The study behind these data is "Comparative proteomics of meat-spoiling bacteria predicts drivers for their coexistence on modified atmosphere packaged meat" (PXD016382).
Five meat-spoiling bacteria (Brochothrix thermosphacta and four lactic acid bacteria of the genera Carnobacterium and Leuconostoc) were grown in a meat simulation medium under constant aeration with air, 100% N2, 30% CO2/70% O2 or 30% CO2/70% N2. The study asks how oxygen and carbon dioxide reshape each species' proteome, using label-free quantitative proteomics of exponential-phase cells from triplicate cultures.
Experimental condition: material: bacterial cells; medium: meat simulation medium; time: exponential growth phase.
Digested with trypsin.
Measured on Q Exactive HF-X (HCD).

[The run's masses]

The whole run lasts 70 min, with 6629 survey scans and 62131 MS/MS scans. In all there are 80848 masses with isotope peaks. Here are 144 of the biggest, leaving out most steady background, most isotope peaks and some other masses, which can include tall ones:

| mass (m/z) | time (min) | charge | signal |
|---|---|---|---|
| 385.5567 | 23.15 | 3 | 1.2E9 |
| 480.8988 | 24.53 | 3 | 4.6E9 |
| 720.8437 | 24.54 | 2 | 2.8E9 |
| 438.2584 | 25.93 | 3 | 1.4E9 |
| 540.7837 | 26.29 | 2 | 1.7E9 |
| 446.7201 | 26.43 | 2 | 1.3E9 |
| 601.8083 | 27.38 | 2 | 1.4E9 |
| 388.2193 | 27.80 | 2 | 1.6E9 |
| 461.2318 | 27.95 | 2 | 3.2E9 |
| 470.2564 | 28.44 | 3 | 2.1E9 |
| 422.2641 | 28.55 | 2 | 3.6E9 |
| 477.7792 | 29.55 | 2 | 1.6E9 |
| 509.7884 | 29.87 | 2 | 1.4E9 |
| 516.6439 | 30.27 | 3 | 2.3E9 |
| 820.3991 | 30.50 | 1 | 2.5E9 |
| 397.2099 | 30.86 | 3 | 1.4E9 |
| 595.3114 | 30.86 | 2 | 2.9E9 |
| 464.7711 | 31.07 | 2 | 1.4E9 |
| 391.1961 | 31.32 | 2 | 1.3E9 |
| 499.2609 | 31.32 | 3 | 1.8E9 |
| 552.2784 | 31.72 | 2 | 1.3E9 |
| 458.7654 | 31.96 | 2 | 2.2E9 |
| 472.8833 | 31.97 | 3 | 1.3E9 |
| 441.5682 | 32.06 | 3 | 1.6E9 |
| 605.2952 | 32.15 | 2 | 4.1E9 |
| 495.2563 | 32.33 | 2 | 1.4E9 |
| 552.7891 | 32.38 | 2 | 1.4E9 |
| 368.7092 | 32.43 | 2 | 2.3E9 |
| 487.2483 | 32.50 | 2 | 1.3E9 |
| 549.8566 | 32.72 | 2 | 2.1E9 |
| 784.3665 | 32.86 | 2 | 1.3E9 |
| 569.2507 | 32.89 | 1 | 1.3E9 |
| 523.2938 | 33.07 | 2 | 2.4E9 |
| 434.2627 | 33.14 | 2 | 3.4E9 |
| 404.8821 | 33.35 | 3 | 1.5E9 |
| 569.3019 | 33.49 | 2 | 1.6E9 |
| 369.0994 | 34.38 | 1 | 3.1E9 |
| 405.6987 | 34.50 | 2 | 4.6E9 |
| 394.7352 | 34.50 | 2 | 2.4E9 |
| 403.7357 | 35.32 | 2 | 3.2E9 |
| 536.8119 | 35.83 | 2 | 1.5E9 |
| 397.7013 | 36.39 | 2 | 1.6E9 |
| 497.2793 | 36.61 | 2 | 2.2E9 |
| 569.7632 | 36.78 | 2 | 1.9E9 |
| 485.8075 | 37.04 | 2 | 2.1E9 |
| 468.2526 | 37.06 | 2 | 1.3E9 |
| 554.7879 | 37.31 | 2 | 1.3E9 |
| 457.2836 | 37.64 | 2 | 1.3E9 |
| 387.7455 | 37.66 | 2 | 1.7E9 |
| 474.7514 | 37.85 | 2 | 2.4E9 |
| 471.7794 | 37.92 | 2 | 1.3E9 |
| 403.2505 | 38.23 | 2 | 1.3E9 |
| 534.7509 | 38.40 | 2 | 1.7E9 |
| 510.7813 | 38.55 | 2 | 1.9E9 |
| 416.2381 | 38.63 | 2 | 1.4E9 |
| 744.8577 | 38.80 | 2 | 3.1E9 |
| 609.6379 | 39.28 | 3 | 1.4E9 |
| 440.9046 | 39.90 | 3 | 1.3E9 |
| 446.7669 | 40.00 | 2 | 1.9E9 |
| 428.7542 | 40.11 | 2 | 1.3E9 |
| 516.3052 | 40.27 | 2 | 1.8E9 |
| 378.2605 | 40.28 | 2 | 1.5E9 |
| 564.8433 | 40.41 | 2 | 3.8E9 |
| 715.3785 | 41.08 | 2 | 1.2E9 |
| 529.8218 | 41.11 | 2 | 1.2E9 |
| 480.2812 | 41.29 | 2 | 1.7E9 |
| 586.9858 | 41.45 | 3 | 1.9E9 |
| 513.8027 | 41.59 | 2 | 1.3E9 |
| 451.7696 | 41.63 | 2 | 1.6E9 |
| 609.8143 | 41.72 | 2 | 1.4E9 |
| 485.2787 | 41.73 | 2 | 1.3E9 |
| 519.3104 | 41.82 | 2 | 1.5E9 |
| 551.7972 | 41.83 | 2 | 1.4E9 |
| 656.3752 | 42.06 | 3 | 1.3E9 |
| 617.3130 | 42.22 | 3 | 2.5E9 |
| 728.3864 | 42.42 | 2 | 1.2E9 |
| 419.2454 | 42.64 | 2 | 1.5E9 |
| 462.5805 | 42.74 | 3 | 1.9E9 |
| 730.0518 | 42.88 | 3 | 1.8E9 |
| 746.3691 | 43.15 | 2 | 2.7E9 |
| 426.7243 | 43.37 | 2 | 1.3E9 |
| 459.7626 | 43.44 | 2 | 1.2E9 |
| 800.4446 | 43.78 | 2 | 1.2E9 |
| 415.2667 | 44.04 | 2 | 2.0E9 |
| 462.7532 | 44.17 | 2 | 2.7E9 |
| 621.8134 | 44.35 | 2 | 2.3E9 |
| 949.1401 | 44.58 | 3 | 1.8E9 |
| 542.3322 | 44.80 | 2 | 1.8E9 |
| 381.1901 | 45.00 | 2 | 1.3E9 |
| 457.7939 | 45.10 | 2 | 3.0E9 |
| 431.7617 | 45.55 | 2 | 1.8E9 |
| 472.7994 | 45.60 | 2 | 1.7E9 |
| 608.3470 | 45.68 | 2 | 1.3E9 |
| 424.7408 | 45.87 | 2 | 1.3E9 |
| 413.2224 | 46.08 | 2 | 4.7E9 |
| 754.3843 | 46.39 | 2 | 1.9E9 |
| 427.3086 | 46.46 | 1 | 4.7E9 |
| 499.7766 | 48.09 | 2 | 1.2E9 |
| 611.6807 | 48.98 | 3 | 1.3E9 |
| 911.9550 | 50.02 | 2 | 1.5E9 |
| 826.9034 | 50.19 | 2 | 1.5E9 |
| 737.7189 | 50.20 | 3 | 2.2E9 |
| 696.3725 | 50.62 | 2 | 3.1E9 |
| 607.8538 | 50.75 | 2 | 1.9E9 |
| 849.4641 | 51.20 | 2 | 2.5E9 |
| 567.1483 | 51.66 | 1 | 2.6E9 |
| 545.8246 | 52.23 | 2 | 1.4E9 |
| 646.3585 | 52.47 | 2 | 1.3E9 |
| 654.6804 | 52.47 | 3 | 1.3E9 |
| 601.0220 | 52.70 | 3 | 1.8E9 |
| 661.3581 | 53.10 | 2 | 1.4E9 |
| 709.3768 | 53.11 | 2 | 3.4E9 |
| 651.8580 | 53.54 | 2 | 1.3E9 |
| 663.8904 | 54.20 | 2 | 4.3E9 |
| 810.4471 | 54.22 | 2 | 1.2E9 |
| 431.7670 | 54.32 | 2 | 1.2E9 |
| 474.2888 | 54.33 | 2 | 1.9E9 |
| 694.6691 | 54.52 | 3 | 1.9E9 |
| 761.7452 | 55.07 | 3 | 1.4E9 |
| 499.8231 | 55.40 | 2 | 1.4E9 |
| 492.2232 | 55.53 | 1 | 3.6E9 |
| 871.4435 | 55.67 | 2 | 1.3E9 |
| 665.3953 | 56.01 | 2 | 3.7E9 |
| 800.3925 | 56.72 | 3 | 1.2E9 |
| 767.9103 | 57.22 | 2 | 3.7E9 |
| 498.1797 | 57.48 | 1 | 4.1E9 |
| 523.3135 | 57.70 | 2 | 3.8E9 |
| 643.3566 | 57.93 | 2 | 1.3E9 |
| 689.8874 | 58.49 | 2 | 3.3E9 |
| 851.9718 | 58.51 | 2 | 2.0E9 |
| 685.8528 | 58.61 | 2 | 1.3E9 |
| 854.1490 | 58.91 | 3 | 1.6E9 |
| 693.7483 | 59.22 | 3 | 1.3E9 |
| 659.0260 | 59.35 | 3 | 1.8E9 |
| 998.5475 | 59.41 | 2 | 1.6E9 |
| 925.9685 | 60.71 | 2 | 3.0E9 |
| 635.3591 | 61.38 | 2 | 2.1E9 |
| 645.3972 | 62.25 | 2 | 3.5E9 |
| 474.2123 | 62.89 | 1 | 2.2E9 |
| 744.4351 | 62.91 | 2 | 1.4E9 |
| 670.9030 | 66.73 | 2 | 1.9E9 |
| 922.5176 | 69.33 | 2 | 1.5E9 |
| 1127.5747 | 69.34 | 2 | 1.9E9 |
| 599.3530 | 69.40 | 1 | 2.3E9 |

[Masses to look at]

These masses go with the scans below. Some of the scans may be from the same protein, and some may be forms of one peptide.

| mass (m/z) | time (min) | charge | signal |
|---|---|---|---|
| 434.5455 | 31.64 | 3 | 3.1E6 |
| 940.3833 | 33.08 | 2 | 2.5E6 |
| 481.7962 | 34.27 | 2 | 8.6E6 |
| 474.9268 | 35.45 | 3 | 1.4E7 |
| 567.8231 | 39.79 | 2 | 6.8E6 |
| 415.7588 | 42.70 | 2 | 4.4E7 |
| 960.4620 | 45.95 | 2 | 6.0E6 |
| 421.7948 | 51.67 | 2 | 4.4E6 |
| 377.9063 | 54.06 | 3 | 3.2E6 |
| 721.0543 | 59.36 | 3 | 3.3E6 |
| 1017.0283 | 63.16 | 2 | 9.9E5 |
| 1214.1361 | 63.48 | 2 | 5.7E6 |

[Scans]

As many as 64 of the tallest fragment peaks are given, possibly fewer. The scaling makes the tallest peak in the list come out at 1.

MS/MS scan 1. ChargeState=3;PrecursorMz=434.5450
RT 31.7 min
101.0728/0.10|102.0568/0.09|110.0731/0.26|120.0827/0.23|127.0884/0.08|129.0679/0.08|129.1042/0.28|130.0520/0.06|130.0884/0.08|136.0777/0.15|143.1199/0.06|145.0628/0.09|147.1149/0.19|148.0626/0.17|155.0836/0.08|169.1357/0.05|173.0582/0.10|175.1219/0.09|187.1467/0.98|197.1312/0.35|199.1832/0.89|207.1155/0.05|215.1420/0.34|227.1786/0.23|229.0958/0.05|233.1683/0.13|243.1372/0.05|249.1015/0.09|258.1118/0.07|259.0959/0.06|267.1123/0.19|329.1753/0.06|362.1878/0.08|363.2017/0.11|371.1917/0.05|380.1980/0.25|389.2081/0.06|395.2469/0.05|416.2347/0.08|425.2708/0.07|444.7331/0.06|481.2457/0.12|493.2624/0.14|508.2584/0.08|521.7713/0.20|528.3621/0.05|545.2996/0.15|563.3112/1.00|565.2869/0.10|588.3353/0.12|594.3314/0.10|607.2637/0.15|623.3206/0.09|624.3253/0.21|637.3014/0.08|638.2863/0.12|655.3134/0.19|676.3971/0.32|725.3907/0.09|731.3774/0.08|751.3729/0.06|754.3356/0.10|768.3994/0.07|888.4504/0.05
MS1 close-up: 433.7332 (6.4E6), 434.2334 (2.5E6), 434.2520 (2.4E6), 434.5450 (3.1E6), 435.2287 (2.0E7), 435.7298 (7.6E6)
Ranking:
- DGSGPYHYHLR	confident, 99%
Fragment ions: {"imm(H)": 110.07, "imm(Y)": 136.08, "a2": 145.06, "b2": 173.06, "y1": 175.12, "y5(2+)": 363.20, "y3": 425.27, "y6(2+)": 444.73, "y7(2+)": 493.26, "y8(2+)": 521.77, "y9(2+)": 565.29, "y4": 588.34, "y5": 725.39, "y6": 888.45}
Probable co-eluting peptide: TLEHIQE, charge 2, m/z 435.23; its peaks: y1 148.06, b2 215.14, y3 389.21, b4 481.25, b5 594.33, y5 655.31, y6 768.40

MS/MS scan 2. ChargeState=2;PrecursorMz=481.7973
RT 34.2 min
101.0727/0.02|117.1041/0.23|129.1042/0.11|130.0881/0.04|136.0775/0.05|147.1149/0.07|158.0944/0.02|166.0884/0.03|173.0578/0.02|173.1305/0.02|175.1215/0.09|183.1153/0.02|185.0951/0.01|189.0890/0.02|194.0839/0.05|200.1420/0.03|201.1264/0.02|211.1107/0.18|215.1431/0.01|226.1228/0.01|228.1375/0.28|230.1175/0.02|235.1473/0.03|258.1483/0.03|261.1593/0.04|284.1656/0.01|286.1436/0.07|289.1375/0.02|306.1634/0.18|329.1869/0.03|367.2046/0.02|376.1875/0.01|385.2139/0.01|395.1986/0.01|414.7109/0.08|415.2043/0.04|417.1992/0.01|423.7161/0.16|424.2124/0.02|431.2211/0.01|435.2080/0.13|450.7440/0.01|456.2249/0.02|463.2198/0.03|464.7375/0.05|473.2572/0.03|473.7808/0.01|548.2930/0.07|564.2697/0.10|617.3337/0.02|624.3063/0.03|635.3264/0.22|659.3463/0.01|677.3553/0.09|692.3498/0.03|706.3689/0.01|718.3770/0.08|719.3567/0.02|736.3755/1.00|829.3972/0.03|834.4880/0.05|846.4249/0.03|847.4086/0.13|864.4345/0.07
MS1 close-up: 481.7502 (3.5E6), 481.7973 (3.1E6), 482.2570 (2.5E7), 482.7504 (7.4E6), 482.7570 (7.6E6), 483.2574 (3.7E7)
Ranking:
- KGSLMVTVK	tentative, 60%
Fragment ions: {"y1-NH3": 130.09, "y1": 147.11, "y4-NH3(2+)": 215.14, "y8": 834.49}

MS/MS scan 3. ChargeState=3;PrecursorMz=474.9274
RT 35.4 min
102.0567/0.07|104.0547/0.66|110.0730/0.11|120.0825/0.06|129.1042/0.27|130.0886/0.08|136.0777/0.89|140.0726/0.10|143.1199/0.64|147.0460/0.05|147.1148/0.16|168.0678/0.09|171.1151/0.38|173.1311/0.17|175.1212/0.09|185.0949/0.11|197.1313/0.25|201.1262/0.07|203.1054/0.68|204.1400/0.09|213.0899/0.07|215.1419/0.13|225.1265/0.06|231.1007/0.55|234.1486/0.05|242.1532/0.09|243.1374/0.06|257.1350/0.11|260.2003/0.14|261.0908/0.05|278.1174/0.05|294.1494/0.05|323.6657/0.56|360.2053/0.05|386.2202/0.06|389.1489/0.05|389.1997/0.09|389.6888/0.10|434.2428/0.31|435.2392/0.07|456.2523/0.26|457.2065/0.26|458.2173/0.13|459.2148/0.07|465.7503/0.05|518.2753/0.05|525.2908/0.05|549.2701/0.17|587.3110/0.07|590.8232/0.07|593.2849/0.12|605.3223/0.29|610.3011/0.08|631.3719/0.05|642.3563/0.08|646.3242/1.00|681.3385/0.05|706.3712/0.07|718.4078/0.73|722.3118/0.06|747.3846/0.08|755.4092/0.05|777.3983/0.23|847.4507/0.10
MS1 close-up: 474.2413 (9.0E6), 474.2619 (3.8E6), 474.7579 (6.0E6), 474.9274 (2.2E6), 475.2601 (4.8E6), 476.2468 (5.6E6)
Ranking:
- ELNQAHVLFHSK	fairly confident, 90%
Fragment ions: {"a1": 102.06, "imm(H)": 110.07, "imm(F)": 120.08, "y1-H2O": 129.10, "y1-NH3": 130.09, "y1": 147.11, "a2": 215.14, "b2-H2O": 225.13, "y2": 234.15, "b2": 243.14, "y4": 518.28, "y9-NH3(2+)": 525.29, "y10(2+)": 590.82, "y5": 631.37}

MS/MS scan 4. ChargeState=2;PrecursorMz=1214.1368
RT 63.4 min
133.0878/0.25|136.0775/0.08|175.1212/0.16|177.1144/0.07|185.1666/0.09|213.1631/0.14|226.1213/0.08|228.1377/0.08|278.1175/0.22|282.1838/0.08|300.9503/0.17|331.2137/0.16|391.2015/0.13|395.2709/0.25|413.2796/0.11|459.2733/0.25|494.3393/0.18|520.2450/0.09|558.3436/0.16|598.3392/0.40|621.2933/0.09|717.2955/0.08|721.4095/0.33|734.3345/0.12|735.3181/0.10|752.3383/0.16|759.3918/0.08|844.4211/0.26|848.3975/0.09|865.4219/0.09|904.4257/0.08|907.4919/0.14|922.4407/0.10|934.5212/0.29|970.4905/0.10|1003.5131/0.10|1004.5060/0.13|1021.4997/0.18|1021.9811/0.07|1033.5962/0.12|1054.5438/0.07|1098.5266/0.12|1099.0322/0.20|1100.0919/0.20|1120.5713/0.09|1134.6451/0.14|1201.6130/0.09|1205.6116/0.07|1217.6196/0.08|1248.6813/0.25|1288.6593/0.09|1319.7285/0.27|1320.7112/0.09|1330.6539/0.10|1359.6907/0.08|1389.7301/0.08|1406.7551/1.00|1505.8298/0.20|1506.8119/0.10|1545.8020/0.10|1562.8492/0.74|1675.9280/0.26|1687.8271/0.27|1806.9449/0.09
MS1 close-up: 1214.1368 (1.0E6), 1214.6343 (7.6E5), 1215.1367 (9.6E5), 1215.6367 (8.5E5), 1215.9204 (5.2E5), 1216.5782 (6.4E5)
Ranking:
- YNLETMLGVSANTVNVYVQGVR	confident, 99%
Fragment ions: {"imm(Y)": 136.08, "y1": 175.12, "internal NL": 228.14, "b2": 278.12, "y3": 331.21, "b3": 391.20, "y4": 459.27, "b4": 520.25, "y5": 558.34, "b5": 621.29, "y6": 721.41, "b6-H2O": 734.33, "b6-NH3": 735.32, "b6": 752.34, "b7-NH3": 848.40, "b7": 865.42, "b8-H2O": 904.43, "b8": 922.44, "y8": 934.52, "b9-H2O": 1003.51, "b9": 1021.50, "y9": 1033.60, "y10": 1134.65, "parent-NH3(2+)": 1205.61, "y11": 1248.68, "y12": 1319.73, "y13-NH3": 1389.73, "y13": 1406.76, "y14": 1505.83, "y15-NH3": 1545.80, "y15": 1562.85, "y16": 1675.93}

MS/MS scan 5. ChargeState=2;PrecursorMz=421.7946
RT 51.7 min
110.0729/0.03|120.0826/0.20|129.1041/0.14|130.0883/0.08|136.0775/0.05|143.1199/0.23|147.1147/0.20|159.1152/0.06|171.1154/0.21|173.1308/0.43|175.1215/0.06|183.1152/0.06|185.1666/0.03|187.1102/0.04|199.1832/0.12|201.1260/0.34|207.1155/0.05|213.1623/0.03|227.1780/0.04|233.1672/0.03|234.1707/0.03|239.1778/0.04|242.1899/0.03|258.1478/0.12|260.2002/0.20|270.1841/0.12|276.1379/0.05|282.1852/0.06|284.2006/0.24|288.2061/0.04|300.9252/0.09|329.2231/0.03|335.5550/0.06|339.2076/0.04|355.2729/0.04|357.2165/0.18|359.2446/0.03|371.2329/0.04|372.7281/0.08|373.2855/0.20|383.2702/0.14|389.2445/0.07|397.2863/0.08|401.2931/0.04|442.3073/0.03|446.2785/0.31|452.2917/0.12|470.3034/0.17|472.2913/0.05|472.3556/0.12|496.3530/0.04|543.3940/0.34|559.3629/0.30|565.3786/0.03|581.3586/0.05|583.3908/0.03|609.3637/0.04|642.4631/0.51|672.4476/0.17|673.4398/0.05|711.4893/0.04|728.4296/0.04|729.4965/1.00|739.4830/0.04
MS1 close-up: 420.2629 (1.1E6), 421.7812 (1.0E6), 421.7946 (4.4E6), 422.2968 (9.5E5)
Ranking:
- ISVAVLIK	confident, 99%
Fragment ions: {"y1-H2O": 129.10, "y1-NH3": 130.09, "internal VA-CO": 143.12, "y1": 147.11, "internal SV-CO": 159.12, "internal VA": 171.12, "a2": 173.13, "b2-H2O": 183.12, "internal VL-CO": 185.17, "internal SV": 187.11, "internal LI-CO": 199.18, "b2": 201.13, "internal VL": 213.16, "internal LI": 227.18, "y2-H2O": 242.19, "internal SVA": 258.15, "y2": 260.20, "internal VAV": 270.18, "b3-H2O": 282.19, "internal AVL": 284.20, "y3-H2O": 355.27, "internal SVAV": 357.22, "b4": 371.23, "y3": 373.29, "internal VAVL": 383.27, "internal AVLI": 397.29, "a5": 442.31, "b5-H2O": 452.29, "b5": 470.30, "y4": 472.36, "y5": 543.39, "b6-H2O": 565.38, "b6": 583.39, "y6": 642.46, "y7-H2O": 711.49, "y7": 729.50}

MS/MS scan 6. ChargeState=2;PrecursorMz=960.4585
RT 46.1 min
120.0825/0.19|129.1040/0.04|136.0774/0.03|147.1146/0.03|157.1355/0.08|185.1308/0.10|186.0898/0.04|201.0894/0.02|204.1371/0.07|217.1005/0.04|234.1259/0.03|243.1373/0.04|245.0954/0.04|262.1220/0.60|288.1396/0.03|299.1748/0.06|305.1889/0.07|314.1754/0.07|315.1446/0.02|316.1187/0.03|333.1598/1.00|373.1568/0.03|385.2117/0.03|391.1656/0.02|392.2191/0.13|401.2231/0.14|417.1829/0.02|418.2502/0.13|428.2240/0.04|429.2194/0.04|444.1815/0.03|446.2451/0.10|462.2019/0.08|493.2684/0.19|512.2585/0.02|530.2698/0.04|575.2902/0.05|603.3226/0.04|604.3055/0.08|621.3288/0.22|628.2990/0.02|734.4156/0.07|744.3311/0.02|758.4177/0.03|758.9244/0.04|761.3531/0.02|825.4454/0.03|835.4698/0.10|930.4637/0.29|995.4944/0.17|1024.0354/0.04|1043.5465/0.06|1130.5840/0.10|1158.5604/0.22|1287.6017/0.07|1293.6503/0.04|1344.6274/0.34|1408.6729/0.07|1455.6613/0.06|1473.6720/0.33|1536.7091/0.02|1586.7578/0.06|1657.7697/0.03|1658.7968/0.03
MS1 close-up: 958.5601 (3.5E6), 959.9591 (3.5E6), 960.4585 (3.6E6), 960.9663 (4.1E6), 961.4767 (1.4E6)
Ranking:
- FNAIEGEYC[Carbamidomethyl]TIQTSTGK picked at isotope +1	confident, 99%
Fragment ions: {"imm(F)": 120.08, "y1-H2O": 129.10, "imm(Y)": 136.08, "y1": 147.11, "internal AI-CO": 157.14, "internal AI": 185.13, "internal NA": 186.09, "y2": 204.14, "a2": 234.13, "internal IE": 243.14, "b2-NH3": 245.10, "b2": 262.12, "internal NAI": 299.17, "y3": 305.19, "internal AIE": 314.18, "internal EGE": 316.12, "b3": 333.16, "y4": 392.22, "a4": 418.25, "b4-NH3": 429.22, "b4": 446.25, "y5": 493.27, "b5": 575.29, "y6-H2O": 603.32, "y6-NH3": 604.31, "y6": 621.33, "y7": 734.42, "b7-NH3": 744.33, "b7": 761.35, "y8": 835.47, "y9": 995.49, "y10": 1158.56, "y11": 1287.60, "y12": 1344.63, "y13-H2O": 1455.66, "y13": 1473.67, "y14": 1586.76}

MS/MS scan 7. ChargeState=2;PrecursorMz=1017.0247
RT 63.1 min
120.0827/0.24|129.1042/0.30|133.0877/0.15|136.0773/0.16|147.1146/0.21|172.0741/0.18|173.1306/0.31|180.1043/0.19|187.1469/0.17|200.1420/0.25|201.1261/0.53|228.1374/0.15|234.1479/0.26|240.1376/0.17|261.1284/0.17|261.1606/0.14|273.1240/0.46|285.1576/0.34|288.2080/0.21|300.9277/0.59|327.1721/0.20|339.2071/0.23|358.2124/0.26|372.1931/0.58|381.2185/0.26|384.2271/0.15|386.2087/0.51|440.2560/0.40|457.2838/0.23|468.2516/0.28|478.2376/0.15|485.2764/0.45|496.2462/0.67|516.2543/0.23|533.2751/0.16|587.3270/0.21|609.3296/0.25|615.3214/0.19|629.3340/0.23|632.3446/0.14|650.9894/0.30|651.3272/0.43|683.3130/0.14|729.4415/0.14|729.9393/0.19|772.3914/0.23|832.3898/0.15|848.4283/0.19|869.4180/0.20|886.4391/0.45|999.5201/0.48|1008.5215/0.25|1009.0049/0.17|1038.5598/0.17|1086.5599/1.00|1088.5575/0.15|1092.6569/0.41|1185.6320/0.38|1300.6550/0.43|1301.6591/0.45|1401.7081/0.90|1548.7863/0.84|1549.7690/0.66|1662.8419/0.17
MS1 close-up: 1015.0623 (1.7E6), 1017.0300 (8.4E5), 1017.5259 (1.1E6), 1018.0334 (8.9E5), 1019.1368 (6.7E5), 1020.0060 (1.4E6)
Ranking:
- VTGNLFTDVSLNYIDFSK	confident, 99%
Fragment ions: {"imm(F)": 120.08, "y1-H2O": 129.10, "imm(Y)": 136.08, "y1": 147.11, "internal GN": 172.07, "a2": 173.13, "internal NL-CO": 200.14, "b2": 201.13, "internal NL": 228.14, "y2": 234.15, "b3-H2O": 240.14, "internal LF": 261.16, "internal TGN": 273.12, "internal GNL": 285.16, "b4": 372.19, "y3": 381.22, "internal TGNL": 386.21, "a5": 457.28, "b5-NH3": 468.25, "y4-H2O": 478.24, "b5": 485.28, "y4": 496.25, "y5": 609.33, "b6-NH3": 615.32, "b6": 632.34, "y6": 772.39, "b8": 848.43, "y7-NH3": 869.42, "y7": 886.44, "y8": 999.52, "parent-NH3(2+)": 1008.52, "y9": 1086.56, "y10": 1185.63, "y11": 1300.66, "y11+i": 1301.66, "y12": 1401.71, "y13": 1548.79}

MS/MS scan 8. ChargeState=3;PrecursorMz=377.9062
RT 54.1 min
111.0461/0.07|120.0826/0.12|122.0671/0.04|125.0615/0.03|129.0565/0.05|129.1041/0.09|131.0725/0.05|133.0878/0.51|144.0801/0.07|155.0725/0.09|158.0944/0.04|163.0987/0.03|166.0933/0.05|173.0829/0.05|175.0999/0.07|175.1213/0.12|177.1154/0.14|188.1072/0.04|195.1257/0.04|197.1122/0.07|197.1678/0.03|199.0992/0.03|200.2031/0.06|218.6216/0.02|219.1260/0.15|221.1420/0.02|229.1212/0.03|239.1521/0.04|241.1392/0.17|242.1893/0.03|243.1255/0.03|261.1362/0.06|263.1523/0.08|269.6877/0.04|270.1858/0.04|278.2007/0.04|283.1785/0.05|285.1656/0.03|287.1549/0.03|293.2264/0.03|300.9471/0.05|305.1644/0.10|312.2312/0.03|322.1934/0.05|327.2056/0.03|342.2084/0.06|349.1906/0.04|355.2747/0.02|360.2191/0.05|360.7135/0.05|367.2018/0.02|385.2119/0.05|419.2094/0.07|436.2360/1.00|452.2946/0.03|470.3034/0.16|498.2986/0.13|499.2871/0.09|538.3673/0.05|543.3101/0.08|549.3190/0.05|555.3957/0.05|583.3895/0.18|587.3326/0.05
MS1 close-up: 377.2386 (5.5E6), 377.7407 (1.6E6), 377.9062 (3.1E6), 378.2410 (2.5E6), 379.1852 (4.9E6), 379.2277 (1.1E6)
Ranking:
- LKLDLIGGFR	confident, 99%
Fragment ions: {"imm(F)": 120.08, "y1-NH3": 158.09, "y1": 175.12, "y4(2+)": 218.62, "b2": 242.19, "y2-NH3": 305.16, "y2": 322.19, "internal LDL": 342.21, "b3": 355.27, "y4-NH3": 419.21, "y4": 436.24, "b4-H2O": 452.29, "b4": 470.30, "y5": 549.32, "a5": 555.40, "b5": 583.39}

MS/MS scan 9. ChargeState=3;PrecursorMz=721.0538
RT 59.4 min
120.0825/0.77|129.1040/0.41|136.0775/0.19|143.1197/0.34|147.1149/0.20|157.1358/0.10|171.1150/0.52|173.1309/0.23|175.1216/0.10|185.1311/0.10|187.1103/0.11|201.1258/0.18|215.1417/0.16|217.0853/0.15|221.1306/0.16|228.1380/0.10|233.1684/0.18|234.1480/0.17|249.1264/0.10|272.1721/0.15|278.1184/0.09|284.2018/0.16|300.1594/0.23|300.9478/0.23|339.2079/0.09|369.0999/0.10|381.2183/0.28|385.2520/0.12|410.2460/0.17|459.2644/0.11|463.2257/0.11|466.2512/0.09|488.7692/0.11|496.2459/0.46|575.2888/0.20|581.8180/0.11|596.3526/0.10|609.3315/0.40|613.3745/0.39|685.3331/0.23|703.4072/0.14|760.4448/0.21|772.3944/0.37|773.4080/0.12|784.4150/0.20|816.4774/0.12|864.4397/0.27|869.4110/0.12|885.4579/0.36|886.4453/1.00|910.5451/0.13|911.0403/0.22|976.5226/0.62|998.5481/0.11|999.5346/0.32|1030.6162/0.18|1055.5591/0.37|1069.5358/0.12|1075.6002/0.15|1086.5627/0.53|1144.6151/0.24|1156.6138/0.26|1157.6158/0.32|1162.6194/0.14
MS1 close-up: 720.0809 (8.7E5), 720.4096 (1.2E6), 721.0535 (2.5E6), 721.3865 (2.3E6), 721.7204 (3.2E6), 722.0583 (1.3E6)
Relative to scan 7, this peptide measures about 128.10 Da heavier. The peaks in common include scan 7's y2, y3, y4, y5, y6, y7, y8 and y9. Moved by the same mass: that scan's b5 to 613.37 (b6 here), b6 to 760.44 (b7 here), b8 to 976.52 (b9 here).
Ranking:
- KVTGNLFTDVSLNYIDFSK	confident, 99%
Fragment ions: {"imm(F)": 120.08, "y1-H2O": 129.10, "imm(Y)": 136.08, "y1": 147.11, "internal VT-CO": 173.13, "internal VS": 187.11, "internal VT": 201.13, "internal TD": 217.09, "internal FT-CO": 221.13, "internal NL": 228.14, "y2": 234.15, "internal FT": 249.13, "internal NY": 278.12, "y3": 381.22, "internal FTDV": 463.23, "b9(2+)": 488.77, "y4": 496.25, "b11(2+)": 581.82, "b6-NH3": 596.35, "y5": 609.33, "b6": 613.37, "b7": 760.44, "y6": 772.39, "y7-NH3": 869.41, "y7": 886.45, "b9": 976.52, "y8": 999.53, "y9-NH3": 1069.54, "b10": 1075.60, "y9": 1086.56, "b11-H2O": 1144.62, "b11": 1162.62}

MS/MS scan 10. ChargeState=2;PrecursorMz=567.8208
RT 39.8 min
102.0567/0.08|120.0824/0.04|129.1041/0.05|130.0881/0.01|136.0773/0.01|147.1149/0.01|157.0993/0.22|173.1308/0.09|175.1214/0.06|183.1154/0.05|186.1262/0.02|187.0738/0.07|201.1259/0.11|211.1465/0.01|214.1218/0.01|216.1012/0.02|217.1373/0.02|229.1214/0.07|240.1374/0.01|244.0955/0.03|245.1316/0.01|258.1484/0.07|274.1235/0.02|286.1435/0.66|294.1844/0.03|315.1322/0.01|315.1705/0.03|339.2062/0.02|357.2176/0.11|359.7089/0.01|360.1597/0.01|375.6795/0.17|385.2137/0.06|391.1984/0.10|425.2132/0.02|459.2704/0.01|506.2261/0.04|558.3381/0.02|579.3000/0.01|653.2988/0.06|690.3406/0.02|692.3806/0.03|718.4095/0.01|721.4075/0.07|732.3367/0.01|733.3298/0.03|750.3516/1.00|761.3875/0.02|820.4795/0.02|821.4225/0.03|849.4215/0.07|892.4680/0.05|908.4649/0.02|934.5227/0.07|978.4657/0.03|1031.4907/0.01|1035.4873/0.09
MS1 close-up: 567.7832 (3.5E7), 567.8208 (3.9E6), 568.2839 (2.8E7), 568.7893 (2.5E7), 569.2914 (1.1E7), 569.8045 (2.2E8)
Relative to scan 4, the neutral mass is about 1292.63 Da lighter. Shared peaks include that scan's y1, y4, y5, y6 and y8.
Ranking:
- TVNVYVQGVR	fairly confident, 85%
Fragment ions: {"imm(Y)": 136.08, "a2": 173.13, "y1": 175.12, "b2-H2O": 183.12, "b2": 201.13, "b3": 315.17, "y4": 459.27, "y5": 558.34, "y6": 721.41, "y7": 820.48, "y8": 934.52}

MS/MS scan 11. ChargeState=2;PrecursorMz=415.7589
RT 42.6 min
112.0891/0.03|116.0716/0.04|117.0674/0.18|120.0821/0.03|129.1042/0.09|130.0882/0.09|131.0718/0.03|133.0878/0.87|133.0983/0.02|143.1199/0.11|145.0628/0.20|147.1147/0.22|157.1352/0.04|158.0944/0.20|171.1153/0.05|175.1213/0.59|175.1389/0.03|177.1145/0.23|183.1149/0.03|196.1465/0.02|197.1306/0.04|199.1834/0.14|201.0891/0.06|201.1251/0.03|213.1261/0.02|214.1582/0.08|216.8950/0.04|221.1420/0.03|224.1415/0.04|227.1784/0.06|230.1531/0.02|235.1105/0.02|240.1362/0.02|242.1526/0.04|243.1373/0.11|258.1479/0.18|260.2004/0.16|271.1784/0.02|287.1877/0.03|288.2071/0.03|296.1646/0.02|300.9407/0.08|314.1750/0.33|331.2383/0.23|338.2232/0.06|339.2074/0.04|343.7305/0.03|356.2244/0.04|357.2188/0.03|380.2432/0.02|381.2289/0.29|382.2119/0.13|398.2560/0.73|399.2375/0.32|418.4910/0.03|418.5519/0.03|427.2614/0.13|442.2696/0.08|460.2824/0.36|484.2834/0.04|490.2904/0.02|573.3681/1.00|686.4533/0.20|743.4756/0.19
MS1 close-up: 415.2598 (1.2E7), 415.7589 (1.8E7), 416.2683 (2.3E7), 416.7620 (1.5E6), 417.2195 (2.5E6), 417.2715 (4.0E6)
Ranking:
- SGIIEAIK	confident, 99%
Fragment ions: {"a2": 117.07, "y1-H2O": 129.10, "y1-NH3": 130.09, "b2": 145.06, "y1": 147.11, "a3": 230.15, "b3-H2O": 240.14, "b3": 258.15, "y2": 260.20, "y5(2+)": 287.19, "internal IEA-H2O": 296.16, "internal IEA": 314.18, "y3": 331.24, "y6(2+)": 343.73, "internal IIE": 356.22, "internal IIEA": 427.26, "y4-H2O": 442.27, "y4": 460.28, "y5": 573.37, "y6": 686.45, "y7": 743.48}

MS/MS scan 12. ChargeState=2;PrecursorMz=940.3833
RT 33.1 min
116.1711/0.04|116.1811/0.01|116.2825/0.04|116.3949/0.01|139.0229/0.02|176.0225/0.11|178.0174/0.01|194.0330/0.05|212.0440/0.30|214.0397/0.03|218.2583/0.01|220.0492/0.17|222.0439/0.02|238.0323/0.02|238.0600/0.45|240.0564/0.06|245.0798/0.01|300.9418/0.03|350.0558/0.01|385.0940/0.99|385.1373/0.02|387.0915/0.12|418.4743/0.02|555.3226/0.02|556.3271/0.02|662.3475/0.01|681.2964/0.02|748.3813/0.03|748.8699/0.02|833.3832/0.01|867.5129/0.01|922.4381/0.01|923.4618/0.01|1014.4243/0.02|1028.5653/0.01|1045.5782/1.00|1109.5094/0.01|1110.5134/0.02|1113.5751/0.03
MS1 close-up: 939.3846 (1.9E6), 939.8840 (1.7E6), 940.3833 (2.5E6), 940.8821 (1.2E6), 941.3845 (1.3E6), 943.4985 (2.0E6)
Ranking: unassigned

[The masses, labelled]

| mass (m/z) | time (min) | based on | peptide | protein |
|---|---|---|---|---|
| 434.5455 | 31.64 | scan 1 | DGSGPYHYHLR | M42 family metallopeptidase (A0AAW9K5J0) |
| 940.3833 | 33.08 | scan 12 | no label | - |
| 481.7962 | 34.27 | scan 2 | KGSLMVTVK (uncertain) | M42 family metallopeptidase (A0AAW9K5J0), if the peptide is right |
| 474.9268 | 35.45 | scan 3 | ELNQAHVLFHSK | Glutamate decarboxylase (A0AAW9K1S3) |
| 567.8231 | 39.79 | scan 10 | TVNVYVQGVR | Asp23/Gls24 family envelope stress response protein (A0AAW9K868) |
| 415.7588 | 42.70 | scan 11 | SGIIEAIK | TetR/AcrR family transcriptional regulator (A0AAW9JVJ9) |
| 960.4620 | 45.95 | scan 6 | FNAIEGEYC[Carbamidomethyl]TIQTSTGK picked at isotope +1 | M42 family metallopeptidase (A0AAW9K5J0) |
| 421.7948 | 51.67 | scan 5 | ISVAVLIK | M42 family metallopeptidase (A0AAW9K5J0) |
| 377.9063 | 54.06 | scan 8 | LKLDLIGGFR | M42 family metallopeptidase (A0AAW9K5J0) |
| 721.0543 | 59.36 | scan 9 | KVTGNLFTDVSLNYIDFSK | TetR/AcrR family transcriptional regulator (A0AAW9JVJ9) |
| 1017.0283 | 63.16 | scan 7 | VTGNLFTDVSLNYIDFSK | TetR/AcrR family transcriptional regulator (A0AAW9JVJ9) |
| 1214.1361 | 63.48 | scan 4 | YNLETMLGVSANTVNVYVQGVR | Asp23/Gls24 family envelope stress response protein (A0AAW9K868) |

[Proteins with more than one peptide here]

- Scans 1, 5, 6 and 8: 4 peptides of M42 family metallopeptidase (RAK27_07515, A0AAW9K5J0). These scans cover residues 83-109, 186-193 and 259-269 of its 345 residues. Scan 2 may belong here too.
- Scans 4 and 10: 2 peptides of Asp23/Gls24 family envelope stress response protein (RAK27_17200, A0AAW9K868). These scans cover residues 95-116 of its 120 residues.
- Scans 7, 9 and 11: 3 peptides of TetR/AcrR family transcriptional regulator (RAK27_08260, A0AAW9JVJ9). These scans cover residues 74-92 and 176-183 of its 186 residues.